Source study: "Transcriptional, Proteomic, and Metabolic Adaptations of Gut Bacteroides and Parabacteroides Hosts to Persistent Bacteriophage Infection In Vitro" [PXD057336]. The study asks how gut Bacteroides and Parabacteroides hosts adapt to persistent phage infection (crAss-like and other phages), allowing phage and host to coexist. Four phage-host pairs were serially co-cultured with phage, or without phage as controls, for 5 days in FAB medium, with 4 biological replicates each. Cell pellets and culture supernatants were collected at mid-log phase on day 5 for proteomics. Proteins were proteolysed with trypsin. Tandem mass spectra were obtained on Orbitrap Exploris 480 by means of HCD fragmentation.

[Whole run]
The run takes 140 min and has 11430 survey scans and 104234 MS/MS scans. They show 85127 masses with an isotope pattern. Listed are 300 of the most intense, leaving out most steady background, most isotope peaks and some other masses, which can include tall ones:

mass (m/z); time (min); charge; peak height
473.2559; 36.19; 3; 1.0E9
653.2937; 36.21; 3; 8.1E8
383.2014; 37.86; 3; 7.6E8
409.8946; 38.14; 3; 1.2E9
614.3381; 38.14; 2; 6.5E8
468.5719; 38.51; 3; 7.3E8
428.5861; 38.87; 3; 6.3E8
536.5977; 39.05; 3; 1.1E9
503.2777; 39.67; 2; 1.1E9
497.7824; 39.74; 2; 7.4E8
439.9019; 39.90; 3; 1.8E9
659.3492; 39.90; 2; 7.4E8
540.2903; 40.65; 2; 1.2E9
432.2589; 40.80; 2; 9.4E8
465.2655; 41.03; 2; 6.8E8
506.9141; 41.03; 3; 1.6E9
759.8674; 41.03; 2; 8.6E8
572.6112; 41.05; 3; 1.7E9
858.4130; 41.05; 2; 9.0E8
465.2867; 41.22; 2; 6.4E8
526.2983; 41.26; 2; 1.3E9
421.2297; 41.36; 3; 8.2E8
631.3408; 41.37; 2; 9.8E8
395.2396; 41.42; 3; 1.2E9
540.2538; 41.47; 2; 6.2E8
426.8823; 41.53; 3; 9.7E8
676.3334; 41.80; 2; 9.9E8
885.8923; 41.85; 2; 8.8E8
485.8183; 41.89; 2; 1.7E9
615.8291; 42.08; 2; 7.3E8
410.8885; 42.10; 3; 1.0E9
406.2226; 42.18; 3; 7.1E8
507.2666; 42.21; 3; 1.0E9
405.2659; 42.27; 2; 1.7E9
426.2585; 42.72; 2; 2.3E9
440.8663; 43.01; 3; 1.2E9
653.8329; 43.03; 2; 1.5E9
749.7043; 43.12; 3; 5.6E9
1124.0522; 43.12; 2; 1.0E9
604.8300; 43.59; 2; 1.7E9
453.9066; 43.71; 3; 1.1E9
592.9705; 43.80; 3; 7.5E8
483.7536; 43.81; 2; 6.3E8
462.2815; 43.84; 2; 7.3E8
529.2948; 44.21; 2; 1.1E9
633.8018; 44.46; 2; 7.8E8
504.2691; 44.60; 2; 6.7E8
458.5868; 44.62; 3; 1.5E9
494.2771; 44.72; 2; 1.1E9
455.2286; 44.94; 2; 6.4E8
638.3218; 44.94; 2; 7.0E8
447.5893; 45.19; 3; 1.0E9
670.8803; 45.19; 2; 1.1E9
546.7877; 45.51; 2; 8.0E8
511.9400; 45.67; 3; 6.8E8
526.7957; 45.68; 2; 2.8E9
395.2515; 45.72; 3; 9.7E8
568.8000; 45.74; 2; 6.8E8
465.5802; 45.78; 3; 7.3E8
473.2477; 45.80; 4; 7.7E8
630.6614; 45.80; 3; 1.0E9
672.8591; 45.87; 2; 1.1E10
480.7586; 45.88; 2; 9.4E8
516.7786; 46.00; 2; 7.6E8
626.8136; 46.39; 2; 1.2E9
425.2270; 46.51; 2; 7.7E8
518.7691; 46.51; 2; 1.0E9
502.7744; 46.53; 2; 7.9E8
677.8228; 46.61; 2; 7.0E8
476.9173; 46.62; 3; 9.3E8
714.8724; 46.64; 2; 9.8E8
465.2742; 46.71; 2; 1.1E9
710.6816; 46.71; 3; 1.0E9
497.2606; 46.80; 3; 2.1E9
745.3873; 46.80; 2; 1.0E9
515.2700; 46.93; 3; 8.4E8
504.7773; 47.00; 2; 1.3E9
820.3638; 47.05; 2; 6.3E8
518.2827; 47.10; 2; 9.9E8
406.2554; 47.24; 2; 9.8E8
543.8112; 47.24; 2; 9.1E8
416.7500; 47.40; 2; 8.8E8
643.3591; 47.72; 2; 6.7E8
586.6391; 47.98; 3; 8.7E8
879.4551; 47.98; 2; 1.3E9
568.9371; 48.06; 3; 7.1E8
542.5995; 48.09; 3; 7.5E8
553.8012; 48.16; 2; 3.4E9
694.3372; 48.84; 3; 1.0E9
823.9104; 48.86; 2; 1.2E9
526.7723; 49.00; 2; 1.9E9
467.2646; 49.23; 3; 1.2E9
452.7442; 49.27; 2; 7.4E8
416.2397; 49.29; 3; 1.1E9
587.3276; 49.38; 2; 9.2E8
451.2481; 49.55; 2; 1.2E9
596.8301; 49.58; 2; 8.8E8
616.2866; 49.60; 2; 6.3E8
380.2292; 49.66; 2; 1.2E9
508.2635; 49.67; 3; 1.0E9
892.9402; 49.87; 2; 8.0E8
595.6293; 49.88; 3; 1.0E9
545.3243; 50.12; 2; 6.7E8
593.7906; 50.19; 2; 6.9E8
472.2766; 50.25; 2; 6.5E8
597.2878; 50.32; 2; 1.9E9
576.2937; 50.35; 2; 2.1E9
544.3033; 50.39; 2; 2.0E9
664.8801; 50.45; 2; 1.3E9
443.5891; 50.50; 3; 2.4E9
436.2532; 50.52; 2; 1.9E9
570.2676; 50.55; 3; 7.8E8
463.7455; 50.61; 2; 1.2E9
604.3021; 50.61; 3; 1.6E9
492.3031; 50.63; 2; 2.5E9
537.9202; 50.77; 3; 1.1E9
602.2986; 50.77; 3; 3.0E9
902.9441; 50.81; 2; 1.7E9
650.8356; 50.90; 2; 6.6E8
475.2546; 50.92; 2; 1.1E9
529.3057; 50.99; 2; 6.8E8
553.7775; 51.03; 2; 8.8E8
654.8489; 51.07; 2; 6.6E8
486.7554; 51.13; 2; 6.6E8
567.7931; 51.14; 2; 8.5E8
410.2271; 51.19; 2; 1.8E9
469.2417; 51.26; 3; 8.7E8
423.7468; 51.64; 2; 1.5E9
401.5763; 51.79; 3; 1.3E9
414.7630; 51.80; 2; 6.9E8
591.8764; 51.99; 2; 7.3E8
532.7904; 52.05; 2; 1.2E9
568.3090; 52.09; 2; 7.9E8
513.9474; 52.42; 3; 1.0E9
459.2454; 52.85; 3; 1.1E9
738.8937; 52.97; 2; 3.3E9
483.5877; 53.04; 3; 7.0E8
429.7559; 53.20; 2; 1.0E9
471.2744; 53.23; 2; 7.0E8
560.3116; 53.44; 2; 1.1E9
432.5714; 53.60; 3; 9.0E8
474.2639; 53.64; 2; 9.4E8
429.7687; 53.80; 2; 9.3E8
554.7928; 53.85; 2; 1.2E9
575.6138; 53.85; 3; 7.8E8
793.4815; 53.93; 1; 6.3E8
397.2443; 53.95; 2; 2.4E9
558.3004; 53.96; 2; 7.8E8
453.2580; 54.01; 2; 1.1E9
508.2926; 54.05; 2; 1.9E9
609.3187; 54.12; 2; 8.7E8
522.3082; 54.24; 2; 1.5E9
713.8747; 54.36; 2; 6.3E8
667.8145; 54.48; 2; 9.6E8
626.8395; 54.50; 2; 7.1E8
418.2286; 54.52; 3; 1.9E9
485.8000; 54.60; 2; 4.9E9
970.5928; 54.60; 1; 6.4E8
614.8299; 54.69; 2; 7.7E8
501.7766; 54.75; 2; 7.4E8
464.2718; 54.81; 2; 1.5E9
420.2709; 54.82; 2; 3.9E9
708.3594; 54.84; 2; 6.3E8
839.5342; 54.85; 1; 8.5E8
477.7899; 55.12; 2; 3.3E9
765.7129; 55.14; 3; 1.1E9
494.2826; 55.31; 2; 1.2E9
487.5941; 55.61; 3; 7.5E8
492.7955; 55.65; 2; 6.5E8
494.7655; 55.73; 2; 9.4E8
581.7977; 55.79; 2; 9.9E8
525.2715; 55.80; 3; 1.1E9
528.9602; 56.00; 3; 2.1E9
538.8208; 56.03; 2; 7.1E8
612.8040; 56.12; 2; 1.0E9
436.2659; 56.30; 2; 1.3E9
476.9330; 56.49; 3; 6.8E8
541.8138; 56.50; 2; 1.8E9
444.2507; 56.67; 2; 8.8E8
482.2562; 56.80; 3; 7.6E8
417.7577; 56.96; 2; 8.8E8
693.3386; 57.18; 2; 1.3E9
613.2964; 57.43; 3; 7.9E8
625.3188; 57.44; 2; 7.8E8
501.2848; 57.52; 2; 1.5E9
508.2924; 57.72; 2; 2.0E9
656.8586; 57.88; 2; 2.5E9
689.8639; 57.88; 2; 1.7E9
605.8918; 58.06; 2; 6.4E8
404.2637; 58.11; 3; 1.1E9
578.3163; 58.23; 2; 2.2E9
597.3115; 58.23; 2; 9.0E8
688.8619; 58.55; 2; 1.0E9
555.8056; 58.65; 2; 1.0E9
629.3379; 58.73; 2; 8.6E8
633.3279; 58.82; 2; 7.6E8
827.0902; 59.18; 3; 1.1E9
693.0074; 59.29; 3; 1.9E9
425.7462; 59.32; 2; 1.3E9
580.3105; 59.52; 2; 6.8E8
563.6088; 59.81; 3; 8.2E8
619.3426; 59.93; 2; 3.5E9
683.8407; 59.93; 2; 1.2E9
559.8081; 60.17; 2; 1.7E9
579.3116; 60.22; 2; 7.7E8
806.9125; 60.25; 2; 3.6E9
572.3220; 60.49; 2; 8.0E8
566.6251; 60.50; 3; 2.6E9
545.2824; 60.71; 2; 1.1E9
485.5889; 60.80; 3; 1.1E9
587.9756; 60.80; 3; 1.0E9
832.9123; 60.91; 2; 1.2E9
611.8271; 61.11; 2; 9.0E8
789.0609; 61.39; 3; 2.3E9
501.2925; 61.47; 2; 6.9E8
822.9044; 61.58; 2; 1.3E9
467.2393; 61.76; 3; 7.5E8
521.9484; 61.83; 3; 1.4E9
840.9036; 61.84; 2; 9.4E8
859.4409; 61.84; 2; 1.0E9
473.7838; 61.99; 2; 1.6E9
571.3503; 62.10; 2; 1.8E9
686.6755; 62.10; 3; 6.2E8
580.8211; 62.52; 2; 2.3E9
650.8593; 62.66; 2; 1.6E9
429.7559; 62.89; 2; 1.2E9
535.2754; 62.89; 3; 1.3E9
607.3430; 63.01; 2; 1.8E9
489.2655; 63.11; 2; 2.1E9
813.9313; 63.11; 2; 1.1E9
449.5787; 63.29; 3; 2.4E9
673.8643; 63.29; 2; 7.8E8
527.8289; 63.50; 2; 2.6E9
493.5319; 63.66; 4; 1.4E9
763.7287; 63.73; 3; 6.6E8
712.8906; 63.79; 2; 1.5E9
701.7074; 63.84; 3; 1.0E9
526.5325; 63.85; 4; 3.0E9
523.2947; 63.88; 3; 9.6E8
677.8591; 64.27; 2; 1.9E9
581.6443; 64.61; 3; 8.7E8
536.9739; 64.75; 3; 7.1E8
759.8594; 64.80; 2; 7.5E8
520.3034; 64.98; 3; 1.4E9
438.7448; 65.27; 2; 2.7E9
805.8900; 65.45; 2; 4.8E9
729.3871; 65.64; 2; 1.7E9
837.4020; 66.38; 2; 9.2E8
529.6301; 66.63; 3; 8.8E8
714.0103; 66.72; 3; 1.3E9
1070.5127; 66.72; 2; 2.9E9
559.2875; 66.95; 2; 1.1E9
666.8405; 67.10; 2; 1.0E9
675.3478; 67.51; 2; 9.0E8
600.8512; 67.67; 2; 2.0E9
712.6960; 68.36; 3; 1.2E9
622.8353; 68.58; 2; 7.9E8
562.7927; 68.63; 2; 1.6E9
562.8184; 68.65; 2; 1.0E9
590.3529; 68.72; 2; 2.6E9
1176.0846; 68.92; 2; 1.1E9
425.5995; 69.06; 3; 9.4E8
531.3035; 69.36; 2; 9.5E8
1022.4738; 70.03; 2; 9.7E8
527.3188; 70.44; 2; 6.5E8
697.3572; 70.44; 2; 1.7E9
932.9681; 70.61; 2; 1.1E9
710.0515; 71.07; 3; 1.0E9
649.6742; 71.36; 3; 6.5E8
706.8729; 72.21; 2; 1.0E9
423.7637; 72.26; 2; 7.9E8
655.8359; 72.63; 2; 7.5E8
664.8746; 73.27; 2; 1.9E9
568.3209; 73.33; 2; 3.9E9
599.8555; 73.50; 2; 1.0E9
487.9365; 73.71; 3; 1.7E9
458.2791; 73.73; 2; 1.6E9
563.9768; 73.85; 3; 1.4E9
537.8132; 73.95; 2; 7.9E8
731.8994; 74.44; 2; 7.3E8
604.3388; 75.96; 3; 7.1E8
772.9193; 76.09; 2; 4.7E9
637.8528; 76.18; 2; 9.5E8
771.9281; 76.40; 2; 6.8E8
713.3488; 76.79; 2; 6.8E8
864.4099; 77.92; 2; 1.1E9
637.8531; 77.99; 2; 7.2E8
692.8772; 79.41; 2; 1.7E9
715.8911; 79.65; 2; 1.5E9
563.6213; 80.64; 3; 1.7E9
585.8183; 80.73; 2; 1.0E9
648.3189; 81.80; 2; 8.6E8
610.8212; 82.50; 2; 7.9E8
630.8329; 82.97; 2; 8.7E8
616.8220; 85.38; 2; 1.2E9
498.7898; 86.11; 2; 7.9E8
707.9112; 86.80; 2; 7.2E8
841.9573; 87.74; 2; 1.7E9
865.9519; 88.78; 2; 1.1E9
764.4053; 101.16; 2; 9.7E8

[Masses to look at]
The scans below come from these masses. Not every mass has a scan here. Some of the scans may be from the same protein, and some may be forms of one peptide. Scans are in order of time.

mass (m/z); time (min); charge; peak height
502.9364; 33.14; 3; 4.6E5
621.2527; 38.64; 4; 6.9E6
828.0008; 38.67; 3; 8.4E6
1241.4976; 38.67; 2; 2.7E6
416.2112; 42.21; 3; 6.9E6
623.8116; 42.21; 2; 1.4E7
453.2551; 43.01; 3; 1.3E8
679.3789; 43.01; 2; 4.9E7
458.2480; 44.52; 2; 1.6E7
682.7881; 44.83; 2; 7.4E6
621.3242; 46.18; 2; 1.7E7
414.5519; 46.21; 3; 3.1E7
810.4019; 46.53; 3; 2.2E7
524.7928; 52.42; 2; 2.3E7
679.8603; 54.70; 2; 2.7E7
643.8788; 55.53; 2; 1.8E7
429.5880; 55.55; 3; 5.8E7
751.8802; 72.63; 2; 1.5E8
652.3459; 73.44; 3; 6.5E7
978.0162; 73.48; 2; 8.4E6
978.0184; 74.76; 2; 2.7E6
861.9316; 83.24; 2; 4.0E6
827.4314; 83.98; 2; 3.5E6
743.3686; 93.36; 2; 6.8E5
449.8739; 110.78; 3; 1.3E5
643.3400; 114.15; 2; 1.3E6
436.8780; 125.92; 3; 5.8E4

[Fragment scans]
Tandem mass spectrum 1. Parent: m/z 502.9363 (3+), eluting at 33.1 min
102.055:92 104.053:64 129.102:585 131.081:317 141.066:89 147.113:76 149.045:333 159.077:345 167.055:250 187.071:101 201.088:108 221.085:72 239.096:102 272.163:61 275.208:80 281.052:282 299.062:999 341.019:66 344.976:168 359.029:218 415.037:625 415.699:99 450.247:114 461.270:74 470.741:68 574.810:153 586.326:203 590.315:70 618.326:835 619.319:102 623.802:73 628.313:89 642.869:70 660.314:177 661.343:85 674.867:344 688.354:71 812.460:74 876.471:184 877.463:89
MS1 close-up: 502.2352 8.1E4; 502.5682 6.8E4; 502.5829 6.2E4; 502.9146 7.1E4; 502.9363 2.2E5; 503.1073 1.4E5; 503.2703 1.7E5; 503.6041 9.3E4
Proposed sequence: SAISGSKPVM(ox)RETK (0.90)
Source protein: Methionine--tRNA ligase (metG, A0AAQ0RR38, Bacteroides intestinalis)
Ion assignments: 618.326 (y11++), 129.102 (y1-H2O), 159.077 (b2), 674.867 (y12++), 131.081 (a2), 586.326 (y11-CH4SO++), 876.471 (y7), 574.810 (y10++), 450.247 (y12+++), 102.055 (immonium E), 141.066 (b2-H2O), 147.113 (y1), 812.460 (y7-CH4SO), 642.869 (y12-CH4SO++), 104.053 (immonium M), 272.163 (b3)

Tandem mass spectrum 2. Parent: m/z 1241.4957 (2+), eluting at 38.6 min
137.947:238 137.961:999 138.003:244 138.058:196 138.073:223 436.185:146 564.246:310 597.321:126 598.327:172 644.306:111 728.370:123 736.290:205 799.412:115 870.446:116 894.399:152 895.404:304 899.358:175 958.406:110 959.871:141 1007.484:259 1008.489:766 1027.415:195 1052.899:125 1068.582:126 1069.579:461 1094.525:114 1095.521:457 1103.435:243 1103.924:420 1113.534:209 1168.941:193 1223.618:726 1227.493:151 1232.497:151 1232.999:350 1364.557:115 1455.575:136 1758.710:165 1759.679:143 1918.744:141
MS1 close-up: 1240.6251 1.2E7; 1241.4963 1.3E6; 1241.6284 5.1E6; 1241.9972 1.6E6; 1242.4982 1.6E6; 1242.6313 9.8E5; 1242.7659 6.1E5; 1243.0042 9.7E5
Proposed sequence: YITGEC(cam)PHC(cam)HAEGAYGDQC(cam)EK (0.99)
Source protein: Methionine--tRNA ligase (metG, A0AAQ0RR38, Bacteroides intestinalis)
Ion assignments: 1103.924 (b19++), 1232.999 (prec-NH3++), 564.246 (y4), 1103.435 (y19++), 736.290 (y6), 1027.415 (y9), 899.358 (y7), 1758.710 (y15), 1227.493 (y11), 1232.497 (prec-H2O++), 436.185 (y3), 1918.744 (b17), 959.871 (b17++), 1455.575 (b12), 1052.899 (y18++), 1364.557 (y12), 958.406 (b8)

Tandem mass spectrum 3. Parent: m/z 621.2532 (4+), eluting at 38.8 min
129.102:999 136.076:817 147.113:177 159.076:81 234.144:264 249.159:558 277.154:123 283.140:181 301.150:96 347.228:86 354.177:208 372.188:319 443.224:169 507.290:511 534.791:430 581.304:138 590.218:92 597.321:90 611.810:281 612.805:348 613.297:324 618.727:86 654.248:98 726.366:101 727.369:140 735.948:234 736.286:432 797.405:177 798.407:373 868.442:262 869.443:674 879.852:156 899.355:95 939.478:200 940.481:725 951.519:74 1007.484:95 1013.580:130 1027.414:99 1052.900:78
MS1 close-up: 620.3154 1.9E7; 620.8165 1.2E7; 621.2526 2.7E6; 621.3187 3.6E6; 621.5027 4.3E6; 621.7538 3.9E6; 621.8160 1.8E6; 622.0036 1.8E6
Same neutral mass as scan 2, at another charge and at about the same time. Shared peaks include that scan's y6, y7, y9 and y18++.
Proposed sequence: YITGEC(cam)PHC(cam)HAEGAYGDQC(cam)EK (0.90)
Source protein: Methionine--tRNA ligase (metG, A0AAQ0RR38, Bacteroides intestinalis)
Ion assignments: 129.102 (y1-H2O), 136.076 (immonium Y), 249.159 (a2), 736.286 (y6), 735.948 (y19+++), 147.113 (y1), 879.852 (y15++), 277.154 (b2), 1027.414 (y9), 899.355 (y7), 1052.900 (y18++)
Likely co-fragmented peptide: GDKAAAESYLSK/2 at m/z 620.31, with 234.144 (y2), 301.150 (b3), 347.228 (y3), 372.188 (b4), 443.224 (b5), 597.321 (y5), 726.366 (y6), 797.405 (y7), 868.442 (y8), 939.478 (y9)

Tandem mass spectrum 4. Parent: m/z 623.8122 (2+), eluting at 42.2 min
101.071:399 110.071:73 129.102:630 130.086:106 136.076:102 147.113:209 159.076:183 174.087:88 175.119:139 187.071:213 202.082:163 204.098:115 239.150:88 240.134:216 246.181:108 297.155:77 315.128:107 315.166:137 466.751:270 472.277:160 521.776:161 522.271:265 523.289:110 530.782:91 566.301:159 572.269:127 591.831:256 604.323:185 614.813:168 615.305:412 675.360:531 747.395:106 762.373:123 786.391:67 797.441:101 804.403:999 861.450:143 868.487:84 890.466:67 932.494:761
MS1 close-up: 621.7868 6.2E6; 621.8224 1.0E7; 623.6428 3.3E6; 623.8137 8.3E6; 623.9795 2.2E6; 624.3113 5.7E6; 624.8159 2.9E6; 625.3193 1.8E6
Proposed sequence: DAQKEAMNLAR (0.99)
Source protein: Methionine--tRNA ligase (metG, A0AAQ0RR38, Bacteroides intestinalis)
Ion assignments: 804.403 (y7), 932.494 (y8), 675.360 (y6), 615.305 (prec-NH3++), 101.071 (immonium Q), 466.751 (y8++), 522.271 (y9-NH3++), 187.071 (b2), 604.323 (y5), 159.076 (a2), 614.813 (prec-H2O++), 521.776 (y9-H2O++), 566.301 (y10++), 175.119 (y1), 572.269 (b5), 315.128 (b3), 530.782 (y9++), 786.391 (y7-H2O)

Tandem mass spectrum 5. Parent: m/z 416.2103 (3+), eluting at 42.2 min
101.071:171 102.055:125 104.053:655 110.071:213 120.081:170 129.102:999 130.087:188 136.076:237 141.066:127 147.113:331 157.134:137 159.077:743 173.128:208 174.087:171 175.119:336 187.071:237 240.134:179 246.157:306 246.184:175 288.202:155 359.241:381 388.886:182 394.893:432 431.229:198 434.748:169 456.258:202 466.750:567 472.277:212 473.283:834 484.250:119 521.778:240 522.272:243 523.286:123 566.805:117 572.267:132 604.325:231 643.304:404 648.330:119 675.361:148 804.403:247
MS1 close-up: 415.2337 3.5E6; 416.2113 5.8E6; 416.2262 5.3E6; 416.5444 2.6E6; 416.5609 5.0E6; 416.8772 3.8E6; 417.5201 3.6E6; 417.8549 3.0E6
The same neutral mass as scan 4, at another charge and at about the same time. The peaks in common include that scan's b2, b5, y1, y5, y6, y7 and y8++.
Proposed sequence: DAQKEAMNLAR (0.99)
Source protein: Methionine--tRNA ligase (metG, A0AAQ0RR38, Bacteroides intestinalis)
Ion assignments: 473.283 (y4), 159.077 (a2), 104.053 (immonium M), 466.750 (y8++), 643.304 (b6), 359.241 (y3), 175.119 (y1), 246.157 (y2), 804.403 (y7), 522.272 (y9-NH3++), 521.778 (y9-H2O++), 187.071 (b2), 604.325 (y5), 456.258 (y4-NH3), 101.071 (immonium Q), 675.361 (y6), 572.267 (b5), 102.055 (immonium E)

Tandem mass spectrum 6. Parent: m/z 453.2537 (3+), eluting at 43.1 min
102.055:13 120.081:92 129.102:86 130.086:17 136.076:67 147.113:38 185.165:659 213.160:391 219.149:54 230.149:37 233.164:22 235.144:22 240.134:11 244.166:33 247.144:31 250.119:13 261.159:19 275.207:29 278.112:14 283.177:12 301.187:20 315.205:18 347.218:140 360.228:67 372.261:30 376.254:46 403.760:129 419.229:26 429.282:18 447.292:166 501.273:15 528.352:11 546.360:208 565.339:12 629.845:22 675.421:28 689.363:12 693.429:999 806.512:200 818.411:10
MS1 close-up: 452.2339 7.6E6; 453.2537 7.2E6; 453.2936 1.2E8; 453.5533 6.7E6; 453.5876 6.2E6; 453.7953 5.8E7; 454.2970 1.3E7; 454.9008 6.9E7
Proposed sequence: VGTVLEC(cam)QKVPK (0.90)
Source protein: Methionine--tRNA ligase (metG, A0AAQ0RR38, Bacteroides intestinalis)
Ion assignments: 129.102 (a2), 147.113 (y1), 230.149 (a3), 244.166 (y2), 629.845 (y11++), 130.086 (y1-NH3), 501.273 (y8++), 102.055 (immonium E), 240.134 (b3-H2O)
Likely co-fragmented peptide: VLFVATKK/2 at m/z 453.29, with 213.160 (b2), 275.207 (y2), 360.228 (b3), 376.254 (y3), 447.292 (y4), 546.360 (y5), 693.429 (y6), 806.512 (y7)

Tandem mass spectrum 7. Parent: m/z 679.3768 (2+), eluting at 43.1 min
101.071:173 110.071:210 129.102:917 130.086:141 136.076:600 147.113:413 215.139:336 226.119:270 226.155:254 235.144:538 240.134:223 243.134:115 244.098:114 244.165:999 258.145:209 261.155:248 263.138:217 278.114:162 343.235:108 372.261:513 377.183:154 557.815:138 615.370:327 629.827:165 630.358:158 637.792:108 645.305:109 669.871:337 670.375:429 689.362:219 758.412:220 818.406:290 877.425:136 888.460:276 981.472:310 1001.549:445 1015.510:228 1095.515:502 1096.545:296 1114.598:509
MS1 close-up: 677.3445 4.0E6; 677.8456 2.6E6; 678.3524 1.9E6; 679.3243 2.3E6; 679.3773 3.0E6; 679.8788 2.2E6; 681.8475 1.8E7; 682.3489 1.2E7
Proposed sequence: VGTVLEC(cam)QKVPK (0.99)
Source protein: Methionine--tRNA ligase (metG, A0AAQ0RR38, Bacteroides intestinalis)
Ion assignments: 244.165 (y2), 129.102 (a2), 1114.598 (b10), 1001.549 (y8), 670.375 (prec-H2O++), 147.113 (y1), 215.139 (int LE-CO), 888.460 (y7), 226.155 (y2-H2O), 240.134 (b3-H2O), 258.145 (b3), 101.071 (immonium Q), 130.086 (y1-NH3), 243.134 (int LE), 343.235 (y3)

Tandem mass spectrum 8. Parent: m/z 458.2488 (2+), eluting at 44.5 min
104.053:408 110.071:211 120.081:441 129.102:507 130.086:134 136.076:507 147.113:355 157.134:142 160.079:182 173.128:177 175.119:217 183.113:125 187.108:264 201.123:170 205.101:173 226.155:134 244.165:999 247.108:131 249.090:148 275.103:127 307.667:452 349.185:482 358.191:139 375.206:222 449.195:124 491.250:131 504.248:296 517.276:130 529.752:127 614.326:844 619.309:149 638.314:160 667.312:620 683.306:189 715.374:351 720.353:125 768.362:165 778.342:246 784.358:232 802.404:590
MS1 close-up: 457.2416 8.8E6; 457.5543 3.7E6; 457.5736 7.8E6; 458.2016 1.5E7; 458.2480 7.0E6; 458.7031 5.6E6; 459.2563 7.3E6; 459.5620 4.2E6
Proposed sequence: ISTPNIDR (0.90); or LSTPNIDR (0.10)
Source protein: Arylsulfatase (atsA_7, A0A6N2X138, Bacteroides intestinalis)
Ion assignments, taking the likeliest candidate: 614.326 (y5), 802.404 (y7), 349.185 (y6-H2O++), 307.667 (y5++), 715.374 (y6), 175.119 (y1), 173.128 (a2), 201.123 (b2), 358.191 (y6++), 517.276 (y4), 183.113 (b2-H2O)
Likely co-fragmented peptide: M(ox)TYEMPK/2 at m/z 458.20, with 147.113 (y1), 244.165 (y2), 249.090 (b2), 375.206 (y3), 504.248 (y4), 667.312 (y5), 768.362 (y6)

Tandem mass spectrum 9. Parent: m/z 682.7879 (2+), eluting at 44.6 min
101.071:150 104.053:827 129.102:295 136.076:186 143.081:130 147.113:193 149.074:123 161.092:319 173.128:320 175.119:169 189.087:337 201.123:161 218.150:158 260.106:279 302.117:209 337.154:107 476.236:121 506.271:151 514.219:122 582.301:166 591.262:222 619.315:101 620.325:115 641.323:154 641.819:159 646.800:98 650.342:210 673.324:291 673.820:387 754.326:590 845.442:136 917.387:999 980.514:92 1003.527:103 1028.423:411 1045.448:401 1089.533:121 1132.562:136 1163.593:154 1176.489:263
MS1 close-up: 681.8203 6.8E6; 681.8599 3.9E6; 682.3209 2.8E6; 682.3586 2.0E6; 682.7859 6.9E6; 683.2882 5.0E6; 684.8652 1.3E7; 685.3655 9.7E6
Proposed sequence: TSMQYYDEEAK (0.99)
Source protein: Methionine--tRNA ligase (metG, A0AAQ0RR38, Bacteroides intestinalis)
Ion assignments: 917.387 (y7), 104.053 (immonium M), 754.326 (y6), 1028.423 (y8-NH3), 1045.448 (y8), 189.087 (b2), 161.092 (a2), 129.102 (y1-H2O), 260.106 (int MQ), 1176.489 (y9), 591.262 (y5), 302.117 (b3-H2O), 147.113 (y1), 136.076 (immonium Y), 201.123 (y2-NH3), 218.150 (y2), 101.071 (immonium Q), 514.219 (y8-H2O++), 476.236 (y4)

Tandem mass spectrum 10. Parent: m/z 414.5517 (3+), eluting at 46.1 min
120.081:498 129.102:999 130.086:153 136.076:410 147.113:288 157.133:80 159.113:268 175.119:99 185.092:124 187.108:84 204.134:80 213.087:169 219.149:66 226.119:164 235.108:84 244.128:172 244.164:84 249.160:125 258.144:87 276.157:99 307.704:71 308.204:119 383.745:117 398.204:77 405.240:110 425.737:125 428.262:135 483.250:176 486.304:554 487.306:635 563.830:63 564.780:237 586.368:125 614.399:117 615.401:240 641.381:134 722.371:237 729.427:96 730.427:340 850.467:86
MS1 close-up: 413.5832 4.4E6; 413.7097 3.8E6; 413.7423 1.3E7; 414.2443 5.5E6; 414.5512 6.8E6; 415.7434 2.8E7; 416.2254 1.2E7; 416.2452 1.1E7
Proposed sequence: LYDKGEFIEK (0.99)
Source protein: Methionine--tRNA ligase (metG, A0AAQ0RR38, Bacteroides intestinalis)
Ion assignments: 129.102 (y1-H2O), 120.081 (immonium F), 136.076 (immonium Y), 147.113 (y1), 564.780 (y9++), 722.371 (y6), 483.250 (y8++), 130.086 (y1-NH3), 425.737 (y7++), 249.160 (a2), 276.157 (y2), 258.144 (y2-H2O), 850.467 (y7)

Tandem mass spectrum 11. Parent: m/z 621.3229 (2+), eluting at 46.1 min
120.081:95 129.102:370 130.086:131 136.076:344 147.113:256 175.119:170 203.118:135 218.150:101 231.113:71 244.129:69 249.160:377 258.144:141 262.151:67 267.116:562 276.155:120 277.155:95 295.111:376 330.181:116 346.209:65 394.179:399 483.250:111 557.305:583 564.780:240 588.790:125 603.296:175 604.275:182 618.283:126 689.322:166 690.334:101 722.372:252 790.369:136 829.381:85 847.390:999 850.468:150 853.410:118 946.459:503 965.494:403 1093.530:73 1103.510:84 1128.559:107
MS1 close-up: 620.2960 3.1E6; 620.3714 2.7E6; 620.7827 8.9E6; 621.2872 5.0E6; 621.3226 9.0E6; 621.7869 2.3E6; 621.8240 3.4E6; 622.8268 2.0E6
The same neutral mass as scan 10, in a different charge state and at about the same time. Shared peaks include that scan's y1, y2, y6, y7, y8++ and y9++.
Proposed sequence: LYDKGEFIEK (0.99)
Source protein: Methionine--tRNA ligase (metG, A0AAQ0RR38, Bacteroides intestinalis)
Ion assignments: 965.494 (y8), 249.160 (a2), 129.102 (y1-H2O), 136.076 (immonium Y), 147.113 (y1), 722.372 (y6), 564.780 (y9++), 850.468 (y7), 258.144 (y2-H2O), 130.086 (y1-NH3), 276.155 (y2), 853.410 (b7), 483.250 (y8++), 1128.559 (y9), 277.155 (b2), 120.081 (immonium F)
Likely co-fragmented peptide: M(ox)FVGTAAQEDR/2 at m/z 620.78, with 175.119 (y1), 295.111 (b2), 394.179 (b3), 618.283 (y5), 689.322 (y6), 790.369 (y7), 847.390 (y8), 946.459 (y9), 1093.530 (y10)

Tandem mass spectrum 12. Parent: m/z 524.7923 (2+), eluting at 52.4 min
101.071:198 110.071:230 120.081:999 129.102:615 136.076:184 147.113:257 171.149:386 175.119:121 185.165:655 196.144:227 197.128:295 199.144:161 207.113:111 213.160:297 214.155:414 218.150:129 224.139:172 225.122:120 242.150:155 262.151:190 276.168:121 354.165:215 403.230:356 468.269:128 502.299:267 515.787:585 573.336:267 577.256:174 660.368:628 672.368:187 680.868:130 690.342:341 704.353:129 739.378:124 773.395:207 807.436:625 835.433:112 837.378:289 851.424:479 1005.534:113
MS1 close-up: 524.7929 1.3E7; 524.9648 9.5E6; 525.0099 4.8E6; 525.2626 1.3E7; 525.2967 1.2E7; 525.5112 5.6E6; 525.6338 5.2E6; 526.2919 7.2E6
Proposed sequence: QLFSAVGQAK (0.99)
Source protein: Glutamate 5-kinase (proB, A0A139KUG3, Bacteroides intestinalis)
Ion assignments: 120.081 (immonium F), 660.368 (y7), 807.436 (y8), 129.102 (y1-H2O), 515.787 (prec-H2O++), 214.155 (a2), 403.230 (y4), 502.299 (y5), 573.336 (y6), 147.113 (y1), 101.071 (a1), 224.139 (b2-H2O), 242.150 (b2), 218.150 (y2), 225.122 (b2-NH3)

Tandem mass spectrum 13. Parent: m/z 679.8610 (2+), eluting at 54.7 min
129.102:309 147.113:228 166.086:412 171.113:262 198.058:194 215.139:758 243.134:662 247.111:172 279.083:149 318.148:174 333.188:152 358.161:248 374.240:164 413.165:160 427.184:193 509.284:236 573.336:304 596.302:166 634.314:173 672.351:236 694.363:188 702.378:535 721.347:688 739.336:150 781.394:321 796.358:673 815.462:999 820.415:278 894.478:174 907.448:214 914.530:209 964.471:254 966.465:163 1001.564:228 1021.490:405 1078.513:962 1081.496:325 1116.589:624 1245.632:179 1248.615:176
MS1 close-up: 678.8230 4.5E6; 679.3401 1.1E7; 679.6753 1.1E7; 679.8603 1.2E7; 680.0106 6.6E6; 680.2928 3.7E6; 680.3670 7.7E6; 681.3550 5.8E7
Proposed sequence: IEDSVIEAQVQK (0.99)
Source protein: Methionine--tRNA ligase (metG, A0AAQ0RR38, Bacteroides intestinalis)
Ion assignments: 815.462 (y7), 215.139 (a2), 243.134 (b2), 1116.589 (y10), 702.378 (y6), 129.102 (y1-H2O), 573.336 (y5), 358.161 (b3), 1001.564 (y9), 147.113 (y1), 914.530 (y8), 427.184 (b4-H2O), 1245.632 (y11), 374.240 (y3)
Likely co-fragmented peptide: VM(ox)AVEPTDSPVLSGGAPGAHK/3 at m/z 679.34, with 247.111 (b2), 318.148 (b3), 509.284 (y5), 694.363 (y8), 781.394 (y9), 894.478 (y10)

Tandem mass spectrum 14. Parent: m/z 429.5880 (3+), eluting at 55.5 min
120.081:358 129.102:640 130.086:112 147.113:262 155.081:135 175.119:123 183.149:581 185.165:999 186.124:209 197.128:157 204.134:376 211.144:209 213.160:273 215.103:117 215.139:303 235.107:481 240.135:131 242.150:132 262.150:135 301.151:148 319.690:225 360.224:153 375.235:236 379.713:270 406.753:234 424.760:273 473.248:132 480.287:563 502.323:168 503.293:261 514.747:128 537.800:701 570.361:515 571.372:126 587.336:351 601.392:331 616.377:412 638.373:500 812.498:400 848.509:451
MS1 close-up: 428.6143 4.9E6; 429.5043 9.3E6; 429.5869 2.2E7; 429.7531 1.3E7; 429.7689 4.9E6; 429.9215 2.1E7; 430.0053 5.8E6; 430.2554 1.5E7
Proposed sequence: IVDFGGKPIGVGK (0.99)
Source protein: Glutamate 5-kinase (proB, A0A139KUG3, Bacteroides intestinalis)
Ion assignments: 185.165 (a2), 537.800 (y11++), 129.102 (y1-H2O), 183.149 (int PI-CO), 480.287 (y10++), 570.361 (y6), 812.498 (y9), 204.134 (y2), 120.081 (immonium F), 587.336 (y12++), 213.160 (b2), 147.113 (y1), 406.753 (y9++), 211.144 (int PI), 186.124 (y2-H2O), 360.224 (y4), 215.103 (int VD), 130.086 (y1-NH3)

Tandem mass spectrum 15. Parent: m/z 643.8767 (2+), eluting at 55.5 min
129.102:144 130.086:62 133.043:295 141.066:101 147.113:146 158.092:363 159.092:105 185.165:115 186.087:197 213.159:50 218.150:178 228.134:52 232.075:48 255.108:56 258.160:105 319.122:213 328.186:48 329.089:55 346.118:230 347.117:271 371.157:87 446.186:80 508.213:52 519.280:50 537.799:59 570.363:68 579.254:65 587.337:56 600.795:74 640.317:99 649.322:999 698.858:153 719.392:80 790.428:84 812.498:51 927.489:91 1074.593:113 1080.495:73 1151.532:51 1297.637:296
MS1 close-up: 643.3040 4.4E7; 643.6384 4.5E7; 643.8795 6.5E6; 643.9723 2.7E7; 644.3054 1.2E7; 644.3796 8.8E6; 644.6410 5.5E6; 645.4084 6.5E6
Same neutral mass as scan 14, at another charge and at about the same time. The peaks in common include that scan's b2, y1, y6, y9, y11++ and y12++.
Proposed sequence: IVDFGGKPIGVGK (0.90)
Source protein: Glutamate 5-kinase (proB, A0A139KUG3, Bacteroides intestinalis)
Ion assignments: 147.113 (y1), 129.102 (y1-H2O), 185.165 (a2), 1074.593 (y11), 570.363 (y6), 130.086 (y1-NH3), 537.799 (y11++), 587.337 (y12++), 812.498 (y9), 213.159 (b2), 328.186 (b3)
Likely co-fragmented peptide: NAC(cam)WVPGTDHASIATEAK/3 at m/z 643.30, with 186.087 (b2), 218.150 (y2), 346.118 (b3), 519.280 (y5), 719.392 (y7), 790.428 (y8), 927.489 (y9), 1297.637 (y13)

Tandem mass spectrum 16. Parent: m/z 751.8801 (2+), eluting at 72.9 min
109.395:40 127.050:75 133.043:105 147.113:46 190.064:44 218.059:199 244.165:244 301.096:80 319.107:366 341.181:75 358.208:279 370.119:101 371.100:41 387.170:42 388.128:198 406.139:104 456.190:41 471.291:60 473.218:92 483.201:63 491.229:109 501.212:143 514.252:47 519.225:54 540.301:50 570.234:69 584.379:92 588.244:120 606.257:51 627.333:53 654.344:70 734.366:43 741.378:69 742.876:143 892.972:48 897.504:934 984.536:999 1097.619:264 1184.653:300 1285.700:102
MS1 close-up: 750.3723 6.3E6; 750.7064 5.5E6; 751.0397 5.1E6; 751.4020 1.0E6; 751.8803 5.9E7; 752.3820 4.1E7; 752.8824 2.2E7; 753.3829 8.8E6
Proposed sequence: C(cam)GTSLSPTDLINPK (0.99)
Source protein: Methionine--tRNA ligase (metG, A0AAQ0RR38, Bacteroides intestinalis)
Ion assignments: 984.536 (y9), 897.504 (y8), 319.107 (b3), 1184.653 (y11), 358.208 (y3), 1097.619 (y10), 244.165 (y2), 218.059 (b2), 388.128 (b4-H2O), 501.212 (b5-H2O), 742.876 (prec-H2O++), 588.244 (b6-H2O), 491.229 (a5), 133.043 (a1), 406.139 (b4), 1285.700 (y12), 584.379 (y5), 301.096 (b3-H2O), 341.181 (y3-NH3), 654.344 (int PTDLIN), 471.291 (y4), 519.225 (b5), 606.257 (b6), 540.301 (int PTDLI), 147.113 (y1), 190.064 (a2)

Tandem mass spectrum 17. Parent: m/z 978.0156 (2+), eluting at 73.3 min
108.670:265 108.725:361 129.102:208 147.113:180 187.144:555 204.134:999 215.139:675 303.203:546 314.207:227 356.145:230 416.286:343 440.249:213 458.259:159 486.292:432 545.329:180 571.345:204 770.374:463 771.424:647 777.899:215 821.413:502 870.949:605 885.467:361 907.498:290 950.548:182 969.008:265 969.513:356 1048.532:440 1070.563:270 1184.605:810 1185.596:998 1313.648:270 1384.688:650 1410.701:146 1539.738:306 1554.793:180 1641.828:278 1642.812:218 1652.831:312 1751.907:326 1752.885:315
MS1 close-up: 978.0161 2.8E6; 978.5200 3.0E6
Proposed sequence: TIVSGIAQHYNPEELVGK (0.99)
Source protein: Methionine--tRNA ligase (metG, A0AAQ0RR38, Bacteroides intestinalis)
Ion assignments: 204.134 (y2), 1185.596 (y10), 1184.605 (b11), 215.139 (b2), 1384.688 (y12), 771.424 (y7), 870.949 (y16++), 187.144 (a2), 303.203 (y3), 821.413 (y15++), 770.374 (b14++), 1048.532 (y9), 885.467 (y8), 969.513 (prec-H2O++ isotope), 416.286 (y4), 1751.907 (b16), 1652.831 (b15), 1539.738 (b14), 907.498 (b9), 1641.828 (y15), 1070.563 (b10), 1313.648 (y11), 969.008 (prec-H2O++), 356.145 (int PEE), 314.207 (b3), 777.899 (y14++), 440.249 (b5-H2O), 129.102 (y1-H2O), 571.345 (b6), 545.329 (y5), 147.113 (y1), 1554.793 (y14), 458.259 (b5), 1410.701 (b13)

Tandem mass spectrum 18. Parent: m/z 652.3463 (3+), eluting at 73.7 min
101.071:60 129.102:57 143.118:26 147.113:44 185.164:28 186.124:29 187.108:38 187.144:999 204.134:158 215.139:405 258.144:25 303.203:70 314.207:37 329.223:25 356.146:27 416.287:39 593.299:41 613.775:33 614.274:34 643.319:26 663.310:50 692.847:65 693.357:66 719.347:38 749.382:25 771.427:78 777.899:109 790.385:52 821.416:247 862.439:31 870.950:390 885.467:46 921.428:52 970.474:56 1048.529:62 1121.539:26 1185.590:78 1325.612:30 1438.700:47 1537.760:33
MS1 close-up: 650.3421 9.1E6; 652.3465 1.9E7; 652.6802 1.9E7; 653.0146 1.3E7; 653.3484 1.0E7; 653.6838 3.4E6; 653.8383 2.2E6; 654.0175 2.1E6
Same neutral mass as scan 17, in a different charge state and at about the same time. The peaks in common include that scan's y4, y7, y8, y9, y10, y14++, y15++ and y16++.
Proposed sequence: TIVSGIAQHYNPEELVGK (0.99)
Source protein: Methionine--tRNA ligase (metG, A0AAQ0RR38, Bacteroides intestinalis)
Ion assignments: 187.144 (a2), 215.139 (b2), 870.950 (y16++), 821.416 (y15++), 204.134 (y2), 777.899 (y14++), 771.427 (y7), 1185.590 (y10), 303.203 (y3), 692.847 (y12++), 1048.529 (y9), 101.071 (immonium Q), 129.102 (y1-H2O), 885.467 (y8), 147.113 (y1), 593.299 (y10++), 416.287 (y4), 187.108 (y2-NH3), 314.207 (b3), 1537.760 (y14-NH3), 862.439 (y16-NH3++), 186.124 (y2-H2O), 356.146 (int PEE), 749.382 (y13++), 258.144 (int SGI)
Likely co-fragmented peptide: IASIMAGEGMLGR/2 at m/z 653.34, with 719.347 (y7), 790.385 (y8), 921.428 (y9), 1121.539 (y11)

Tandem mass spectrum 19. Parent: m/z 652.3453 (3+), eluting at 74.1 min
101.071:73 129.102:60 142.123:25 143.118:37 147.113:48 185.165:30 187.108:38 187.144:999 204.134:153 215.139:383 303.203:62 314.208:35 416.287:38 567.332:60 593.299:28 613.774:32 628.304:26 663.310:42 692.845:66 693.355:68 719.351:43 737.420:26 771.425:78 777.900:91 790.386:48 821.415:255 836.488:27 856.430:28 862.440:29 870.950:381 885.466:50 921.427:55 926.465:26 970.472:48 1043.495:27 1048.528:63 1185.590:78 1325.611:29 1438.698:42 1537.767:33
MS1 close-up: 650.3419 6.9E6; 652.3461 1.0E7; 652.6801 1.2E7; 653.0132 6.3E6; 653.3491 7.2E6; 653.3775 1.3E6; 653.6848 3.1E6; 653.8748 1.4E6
Same neutral mass as scan 17, in a different charge state. The peaks in common include that scan's y4, y7, y8, y9, y10, y14++, y15++ and y16++.
Proposed sequence: TIVSGIAQHYNPEELVGK (0.99)
Source protein: Methionine--tRNA ligase (metG, A0AAQ0RR38, Bacteroides intestinalis)
Ion assignments: 187.144 (a2), 215.139 (b2), 870.950 (y16++), 821.415 (y15++), 204.134 (y2), 777.900 (y14++), 1185.590 (y10), 771.425 (y7), 101.071 (immonium Q), 692.845 (y12++), 1048.528 (y9), 303.203 (y3), 129.102 (y1-H2O), 885.466 (y8), 147.113 (y1), 187.108 (y2-NH3), 416.287 (y4), 314.208 (b3), 1537.767 (y14-NH3), 862.440 (y16-NH3++), 593.299 (y10++)

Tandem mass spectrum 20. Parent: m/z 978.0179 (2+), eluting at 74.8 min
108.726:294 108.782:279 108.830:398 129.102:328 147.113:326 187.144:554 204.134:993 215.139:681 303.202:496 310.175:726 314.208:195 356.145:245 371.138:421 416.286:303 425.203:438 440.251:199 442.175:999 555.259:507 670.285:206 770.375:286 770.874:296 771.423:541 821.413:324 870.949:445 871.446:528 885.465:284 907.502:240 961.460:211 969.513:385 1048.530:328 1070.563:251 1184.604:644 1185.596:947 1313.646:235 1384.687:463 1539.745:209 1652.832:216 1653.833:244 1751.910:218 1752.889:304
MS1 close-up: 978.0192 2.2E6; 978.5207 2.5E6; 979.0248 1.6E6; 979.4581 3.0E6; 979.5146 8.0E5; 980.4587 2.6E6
The same neutral mass as scan 18, at another charge. The peaks in common include scan 18's y3, y4, y7, y8, y9, y10, y15++ and y16++.
Proposed sequence: TIVSGIAQHYNPEELVGK (0.99)
Source protein: Methionine--tRNA ligase (metG, A0AAQ0RR38, Bacteroides intestinalis)
Ion assignments: 204.134 (y2), 1185.596 (y10), 215.139 (b2), 1184.604 (b11), 187.144 (a2), 771.423 (y7), 871.446 (y16++ isotope), 303.202 (y3), 1384.687 (y12), 870.949 (y16++), 129.102 (y1-H2O), 1048.530 (y9), 147.113 (y1), 821.413 (y15++), 416.286 (y4), 770.874 (b14++ isotope), 770.375 (b14++), 885.465 (y8), 1070.563 (b10), 356.145 (int PEE), 1653.833 (b15 isotope), 907.502 (b9), 1313.646 (y11), 1751.910 (b16), 1652.832 (b15), 1539.745 (b14), 440.251 (b5-H2O), 314.208 (b3)

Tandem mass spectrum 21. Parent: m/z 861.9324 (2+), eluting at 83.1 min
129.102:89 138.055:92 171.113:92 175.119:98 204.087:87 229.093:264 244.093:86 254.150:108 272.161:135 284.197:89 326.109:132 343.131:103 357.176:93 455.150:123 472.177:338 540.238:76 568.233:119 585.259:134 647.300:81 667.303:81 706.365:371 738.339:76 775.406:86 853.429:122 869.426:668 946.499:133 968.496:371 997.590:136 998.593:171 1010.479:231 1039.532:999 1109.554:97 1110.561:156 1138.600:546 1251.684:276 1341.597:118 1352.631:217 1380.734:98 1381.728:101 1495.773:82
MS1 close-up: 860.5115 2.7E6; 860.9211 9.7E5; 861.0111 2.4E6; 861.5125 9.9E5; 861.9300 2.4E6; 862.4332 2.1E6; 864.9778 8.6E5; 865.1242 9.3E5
Proposed sequence: NNNELVAVYGNFVNR (0.99)
Source protein: Methionine--tRNA ligase (metG, A0AAQ0RR38, Bacteroides intestinalis)
Ion assignments: 1039.532 (y9), 869.426 (y7), 1138.600 (y10), 968.496 (y8), 706.365 (y6), 472.177 (b4), 1251.684 (y11), 229.093 (b2), 585.259 (b5), 326.109 (b3-NH3), 455.150 (b4-NH3), 568.233 (b5-NH3), 1381.728 (y12 isotope), 1380.734 (y12), 175.119 (y1), 357.176 (int NEL), 171.113 (int VA), 284.197 (int LVA), 244.093 (int NE), 667.303 (b6-NH3), 738.339 (b7-NH3)

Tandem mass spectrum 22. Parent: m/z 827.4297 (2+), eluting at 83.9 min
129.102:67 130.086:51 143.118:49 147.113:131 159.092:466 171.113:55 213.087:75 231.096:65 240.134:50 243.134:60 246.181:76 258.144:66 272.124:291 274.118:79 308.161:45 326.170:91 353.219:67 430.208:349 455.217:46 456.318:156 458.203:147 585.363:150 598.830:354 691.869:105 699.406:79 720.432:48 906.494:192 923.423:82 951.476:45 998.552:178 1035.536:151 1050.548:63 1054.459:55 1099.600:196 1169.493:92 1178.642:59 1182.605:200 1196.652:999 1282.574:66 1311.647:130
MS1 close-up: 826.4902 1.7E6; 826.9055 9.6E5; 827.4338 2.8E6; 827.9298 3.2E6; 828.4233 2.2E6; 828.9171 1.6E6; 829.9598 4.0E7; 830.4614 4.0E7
Proposed sequence: VGDWPTGLENPELVK (0.99)
Source protein: Arylsulfatase (atsA_7, A0A6N2X138, Bacteroides intestinalis)
Ion assignments: 1196.652 (y11), 159.092 (immonium W), 598.830 (y11++), 430.208 (a4), 272.124 (b3), 1099.600 (y10), 998.552 (y9), 585.363 (y5), 458.203 (b4), 147.113 (y1), 691.869 (y12++), 699.406 (y6), 246.181 (y2), 129.102 (a2), 243.134 (int LE), 1178.642 (y11-H2O), 171.113 (int GL), 130.086 (y1-NH3), 143.118 (int GL-CO)
Likely co-fragmented peptide: ETIEFEGETYPLVK/2 at m/z 827.91, with 231.096 (b2), 456.318 (y4), 720.432 (y6), 906.494 (y8), 1035.536 (y9), 1182.605 (y10), 1311.647 (y11)

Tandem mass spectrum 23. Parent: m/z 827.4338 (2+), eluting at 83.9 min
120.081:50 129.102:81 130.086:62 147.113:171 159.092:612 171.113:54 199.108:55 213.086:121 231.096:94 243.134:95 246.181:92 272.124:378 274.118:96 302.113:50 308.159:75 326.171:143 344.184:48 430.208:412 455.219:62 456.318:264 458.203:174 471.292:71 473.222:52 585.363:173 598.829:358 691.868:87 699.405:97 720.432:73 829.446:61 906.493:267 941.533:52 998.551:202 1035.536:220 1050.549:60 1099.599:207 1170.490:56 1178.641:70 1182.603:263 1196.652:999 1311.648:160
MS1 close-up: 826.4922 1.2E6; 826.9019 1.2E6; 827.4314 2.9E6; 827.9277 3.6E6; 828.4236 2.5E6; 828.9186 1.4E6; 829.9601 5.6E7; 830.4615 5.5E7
Same precursor as scan 22 and at about the same time. Shared peaks include that scan's y2, y5, y6, y9, y10, y11, y11++ and y12++.
Proposed sequence: VGDWPTGLENPELVK (0.90)
Source protein: Arylsulfatase (atsA_7, A0A6N2X138, Bacteroides intestinalis)
Ion assignments: 1196.652 (y11), 159.092 (immonium W), 430.208 (a4), 272.124 (b3), 598.829 (y11++), 1099.599 (y10), 998.551 (y9), 458.203 (b4), 585.363 (y5), 147.113 (y1), 699.405 (y6), 274.118 (int DW-CO), 243.134 (int LE), 246.181 (y2), 691.868 (y12++), 129.102 (a2), 1178.641 (y11-H2O), 130.086 (y1-NH3), 199.108 (int PT), 171.113 (int GL), 941.533 (y8), 302.113 (int DW)
Likely co-fragmented peptide: ETIEFEGETYPLVK/2 at m/z 827.92, with 231.096 (b2), 344.184 (b3), 456.318 (y4), 473.222 (b4), 720.432 (y6), 906.493 (y8), 1035.536 (y9), 1182.603 (y10), 1311.648 (y11)

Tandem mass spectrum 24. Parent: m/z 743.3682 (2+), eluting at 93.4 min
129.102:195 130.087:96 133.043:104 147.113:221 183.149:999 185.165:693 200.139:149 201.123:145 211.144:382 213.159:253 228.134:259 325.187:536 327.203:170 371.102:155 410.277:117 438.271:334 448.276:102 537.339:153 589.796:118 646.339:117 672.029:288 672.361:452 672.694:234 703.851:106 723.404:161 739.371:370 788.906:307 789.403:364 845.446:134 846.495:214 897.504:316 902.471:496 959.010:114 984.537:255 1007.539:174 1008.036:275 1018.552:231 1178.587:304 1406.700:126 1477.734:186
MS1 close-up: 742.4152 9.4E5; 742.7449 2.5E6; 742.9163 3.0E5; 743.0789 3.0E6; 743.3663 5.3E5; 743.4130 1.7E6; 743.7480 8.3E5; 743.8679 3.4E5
Proposed sequence: C(pyrocam)GTSLSPTDLINPK (0.35); or something unlisted (0.65)
Source protein: Methionine--tRNA ligase (metG, A0AAQ0RR38, Bacteroides intestinalis), if the peptide is right
Ion assignments: 897.504 (y8), 984.537 (y9), 147.113 (y1), 129.102 (y1-H2O), 371.102 (b4-H2O), 130.087 (y1-NH3)

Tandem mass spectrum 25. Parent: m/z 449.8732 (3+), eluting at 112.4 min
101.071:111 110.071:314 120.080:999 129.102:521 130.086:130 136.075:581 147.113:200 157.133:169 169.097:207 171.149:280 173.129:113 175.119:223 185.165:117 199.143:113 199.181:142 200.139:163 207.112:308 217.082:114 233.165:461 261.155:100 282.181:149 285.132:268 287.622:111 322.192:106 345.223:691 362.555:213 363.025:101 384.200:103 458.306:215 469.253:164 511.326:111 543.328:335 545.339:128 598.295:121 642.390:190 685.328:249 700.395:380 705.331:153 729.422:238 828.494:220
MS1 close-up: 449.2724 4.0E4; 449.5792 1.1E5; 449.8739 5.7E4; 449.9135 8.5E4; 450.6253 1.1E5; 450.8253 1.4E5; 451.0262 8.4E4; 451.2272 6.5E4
Proposed sequence: THHDTASEFFR (0.99)
Source protein: Methionine--tRNA ligase (metG, A0AAQ0RR38, Bacteroides intestinalis)
Ion assignments: 120.080 (immonium F), 110.071 (immonium H), 685.328 (y5), 175.119 (y1), 469.253 (y3), 598.295 (y4), 287.622 (b5-H2O++)
Likely co-fragmented peptide: AYFHVSPSIGIR/3 at m/z 449.58, with 345.223 (y3), 458.306 (y4), 545.339 (y5), 642.390 (y6), 705.331 (b6), 729.422 (y7), 828.494 (y8)

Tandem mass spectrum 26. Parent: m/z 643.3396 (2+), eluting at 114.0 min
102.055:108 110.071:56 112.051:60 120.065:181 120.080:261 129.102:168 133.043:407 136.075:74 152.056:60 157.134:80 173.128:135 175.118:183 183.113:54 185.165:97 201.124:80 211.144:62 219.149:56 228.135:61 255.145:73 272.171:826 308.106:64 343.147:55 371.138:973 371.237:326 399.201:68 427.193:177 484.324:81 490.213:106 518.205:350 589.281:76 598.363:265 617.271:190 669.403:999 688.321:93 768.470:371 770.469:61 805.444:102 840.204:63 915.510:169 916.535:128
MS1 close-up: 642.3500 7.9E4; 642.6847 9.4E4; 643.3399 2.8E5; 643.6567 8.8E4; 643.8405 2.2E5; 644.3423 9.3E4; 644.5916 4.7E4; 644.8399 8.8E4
Proposed sequence: (pyro)-QVC(cam)FVANLVPR (0.99)
Source protein: Methionine--tRNA ligase (metG, A0AAQ0RR38, Bacteroides intestinalis)
Ion assignments: 669.403 (y6), 371.138 (b3), 272.171 (y2), 133.043 (immonium C(cam)), 768.470 (y7), 518.205 (b4), 371.237 (y3), 598.363 (y5), 120.080 (immonium F), 617.271 (b5), 175.118 (y1), 490.213 (a4), 688.321 (b6), 484.324 (y4), 589.281 (a5), 255.145 (y2-NH3), 308.106 (int C(cam)F), 228.135 (int NL), 343.147 (a3), 183.113 (a2)

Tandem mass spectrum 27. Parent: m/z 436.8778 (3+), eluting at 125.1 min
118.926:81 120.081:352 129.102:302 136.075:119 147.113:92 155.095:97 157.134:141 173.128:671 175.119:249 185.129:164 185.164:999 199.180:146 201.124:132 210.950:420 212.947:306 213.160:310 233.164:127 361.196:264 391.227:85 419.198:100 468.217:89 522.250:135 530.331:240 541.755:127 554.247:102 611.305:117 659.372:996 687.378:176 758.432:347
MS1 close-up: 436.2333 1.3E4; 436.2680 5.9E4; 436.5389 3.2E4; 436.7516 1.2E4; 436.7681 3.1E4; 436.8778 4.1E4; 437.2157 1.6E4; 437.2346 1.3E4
Proposed sequence: not identified

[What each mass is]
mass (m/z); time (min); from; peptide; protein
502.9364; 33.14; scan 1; SAISGSKPVM(ox)RETK; metG
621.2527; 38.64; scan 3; YITGEC(cam)PHC(cam)HAEGAYGDQC(cam)EK; metG
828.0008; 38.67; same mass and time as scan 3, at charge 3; YITGEC(cam)PHC(cam)HAEGAYGDQC(cam)EK; metG
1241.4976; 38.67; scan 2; YITGEC(cam)PHC(cam)HAEGAYGDQC(cam)EK; metG
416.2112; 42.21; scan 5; DAQKEAMNLAR; metG
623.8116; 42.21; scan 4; DAQKEAMNLAR; metG
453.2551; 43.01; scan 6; VGTVLEC(cam)QKVPK; metG
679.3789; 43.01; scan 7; VGTVLEC(cam)QKVPK; metG
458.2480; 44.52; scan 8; ISTPNIDR; Arylsulfatase (A0A6N2X138)
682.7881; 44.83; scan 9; TSMQYYDEEAK; metG
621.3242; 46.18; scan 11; LYDKGEFIEK; metG
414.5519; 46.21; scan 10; LYDKGEFIEK; metG
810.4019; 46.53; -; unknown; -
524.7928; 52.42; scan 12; QLFSAVGQAK; proB
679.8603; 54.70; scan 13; IEDSVIEAQVQK; metG
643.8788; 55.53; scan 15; IVDFGGKPIGVGK; proB
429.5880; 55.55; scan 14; IVDFGGKPIGVGK; proB
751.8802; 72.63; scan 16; C(cam)GTSLSPTDLINPK; metG
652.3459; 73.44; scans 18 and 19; TIVSGIAQHYNPEELVGK; metG
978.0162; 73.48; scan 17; TIVSGIAQHYNPEELVGK; metG
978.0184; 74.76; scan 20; TIVSGIAQHYNPEELVGK; metG
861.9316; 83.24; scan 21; NNNELVAVYGNFVNR; metG
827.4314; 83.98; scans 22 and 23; VGDWPTGLENPELVK; Arylsulfatase (A0A6N2X138)
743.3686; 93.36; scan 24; C(pyrocam)GTSLSPTDLINPK (only a guess); metG, if the peptide is right
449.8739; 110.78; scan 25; THHDTASEFFR; metG
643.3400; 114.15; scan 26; (pyro)-QVC(cam)FVANLVPR; metG
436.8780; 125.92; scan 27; unknown; -

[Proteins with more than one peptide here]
- Scans 1, 2, 3, 4, 5, 6, 7, 9, 10, 11, 13, 16, 17, 18, 19, 20, 21, 25 and 26: 12 peptides of Methionine--tRNA ligase (metG, A0AAQ0RR38, Bacteroides intestinalis). These scans cover residues 103-113, 115-135, 142-190, 382-396, 444-454, 541-552, 586-597 and 614-642 of its 679 residues. Scan 24 may belong here too.
- Scans 8, 22 and 23: 2 peptides of Arylsulfatase (atsA_7, A0A6N2X138, Bacteroides intestinalis). These scans cover residues 59-66 and 203-217 of its 519 residues.
- Scans 12, 14 and 15: 2 peptides of Glutamate 5-kinase (proB, A0A139KUG3, Bacteroides intestinalis). These scans cover residues 100-109 and 345-357 of its 386 residues.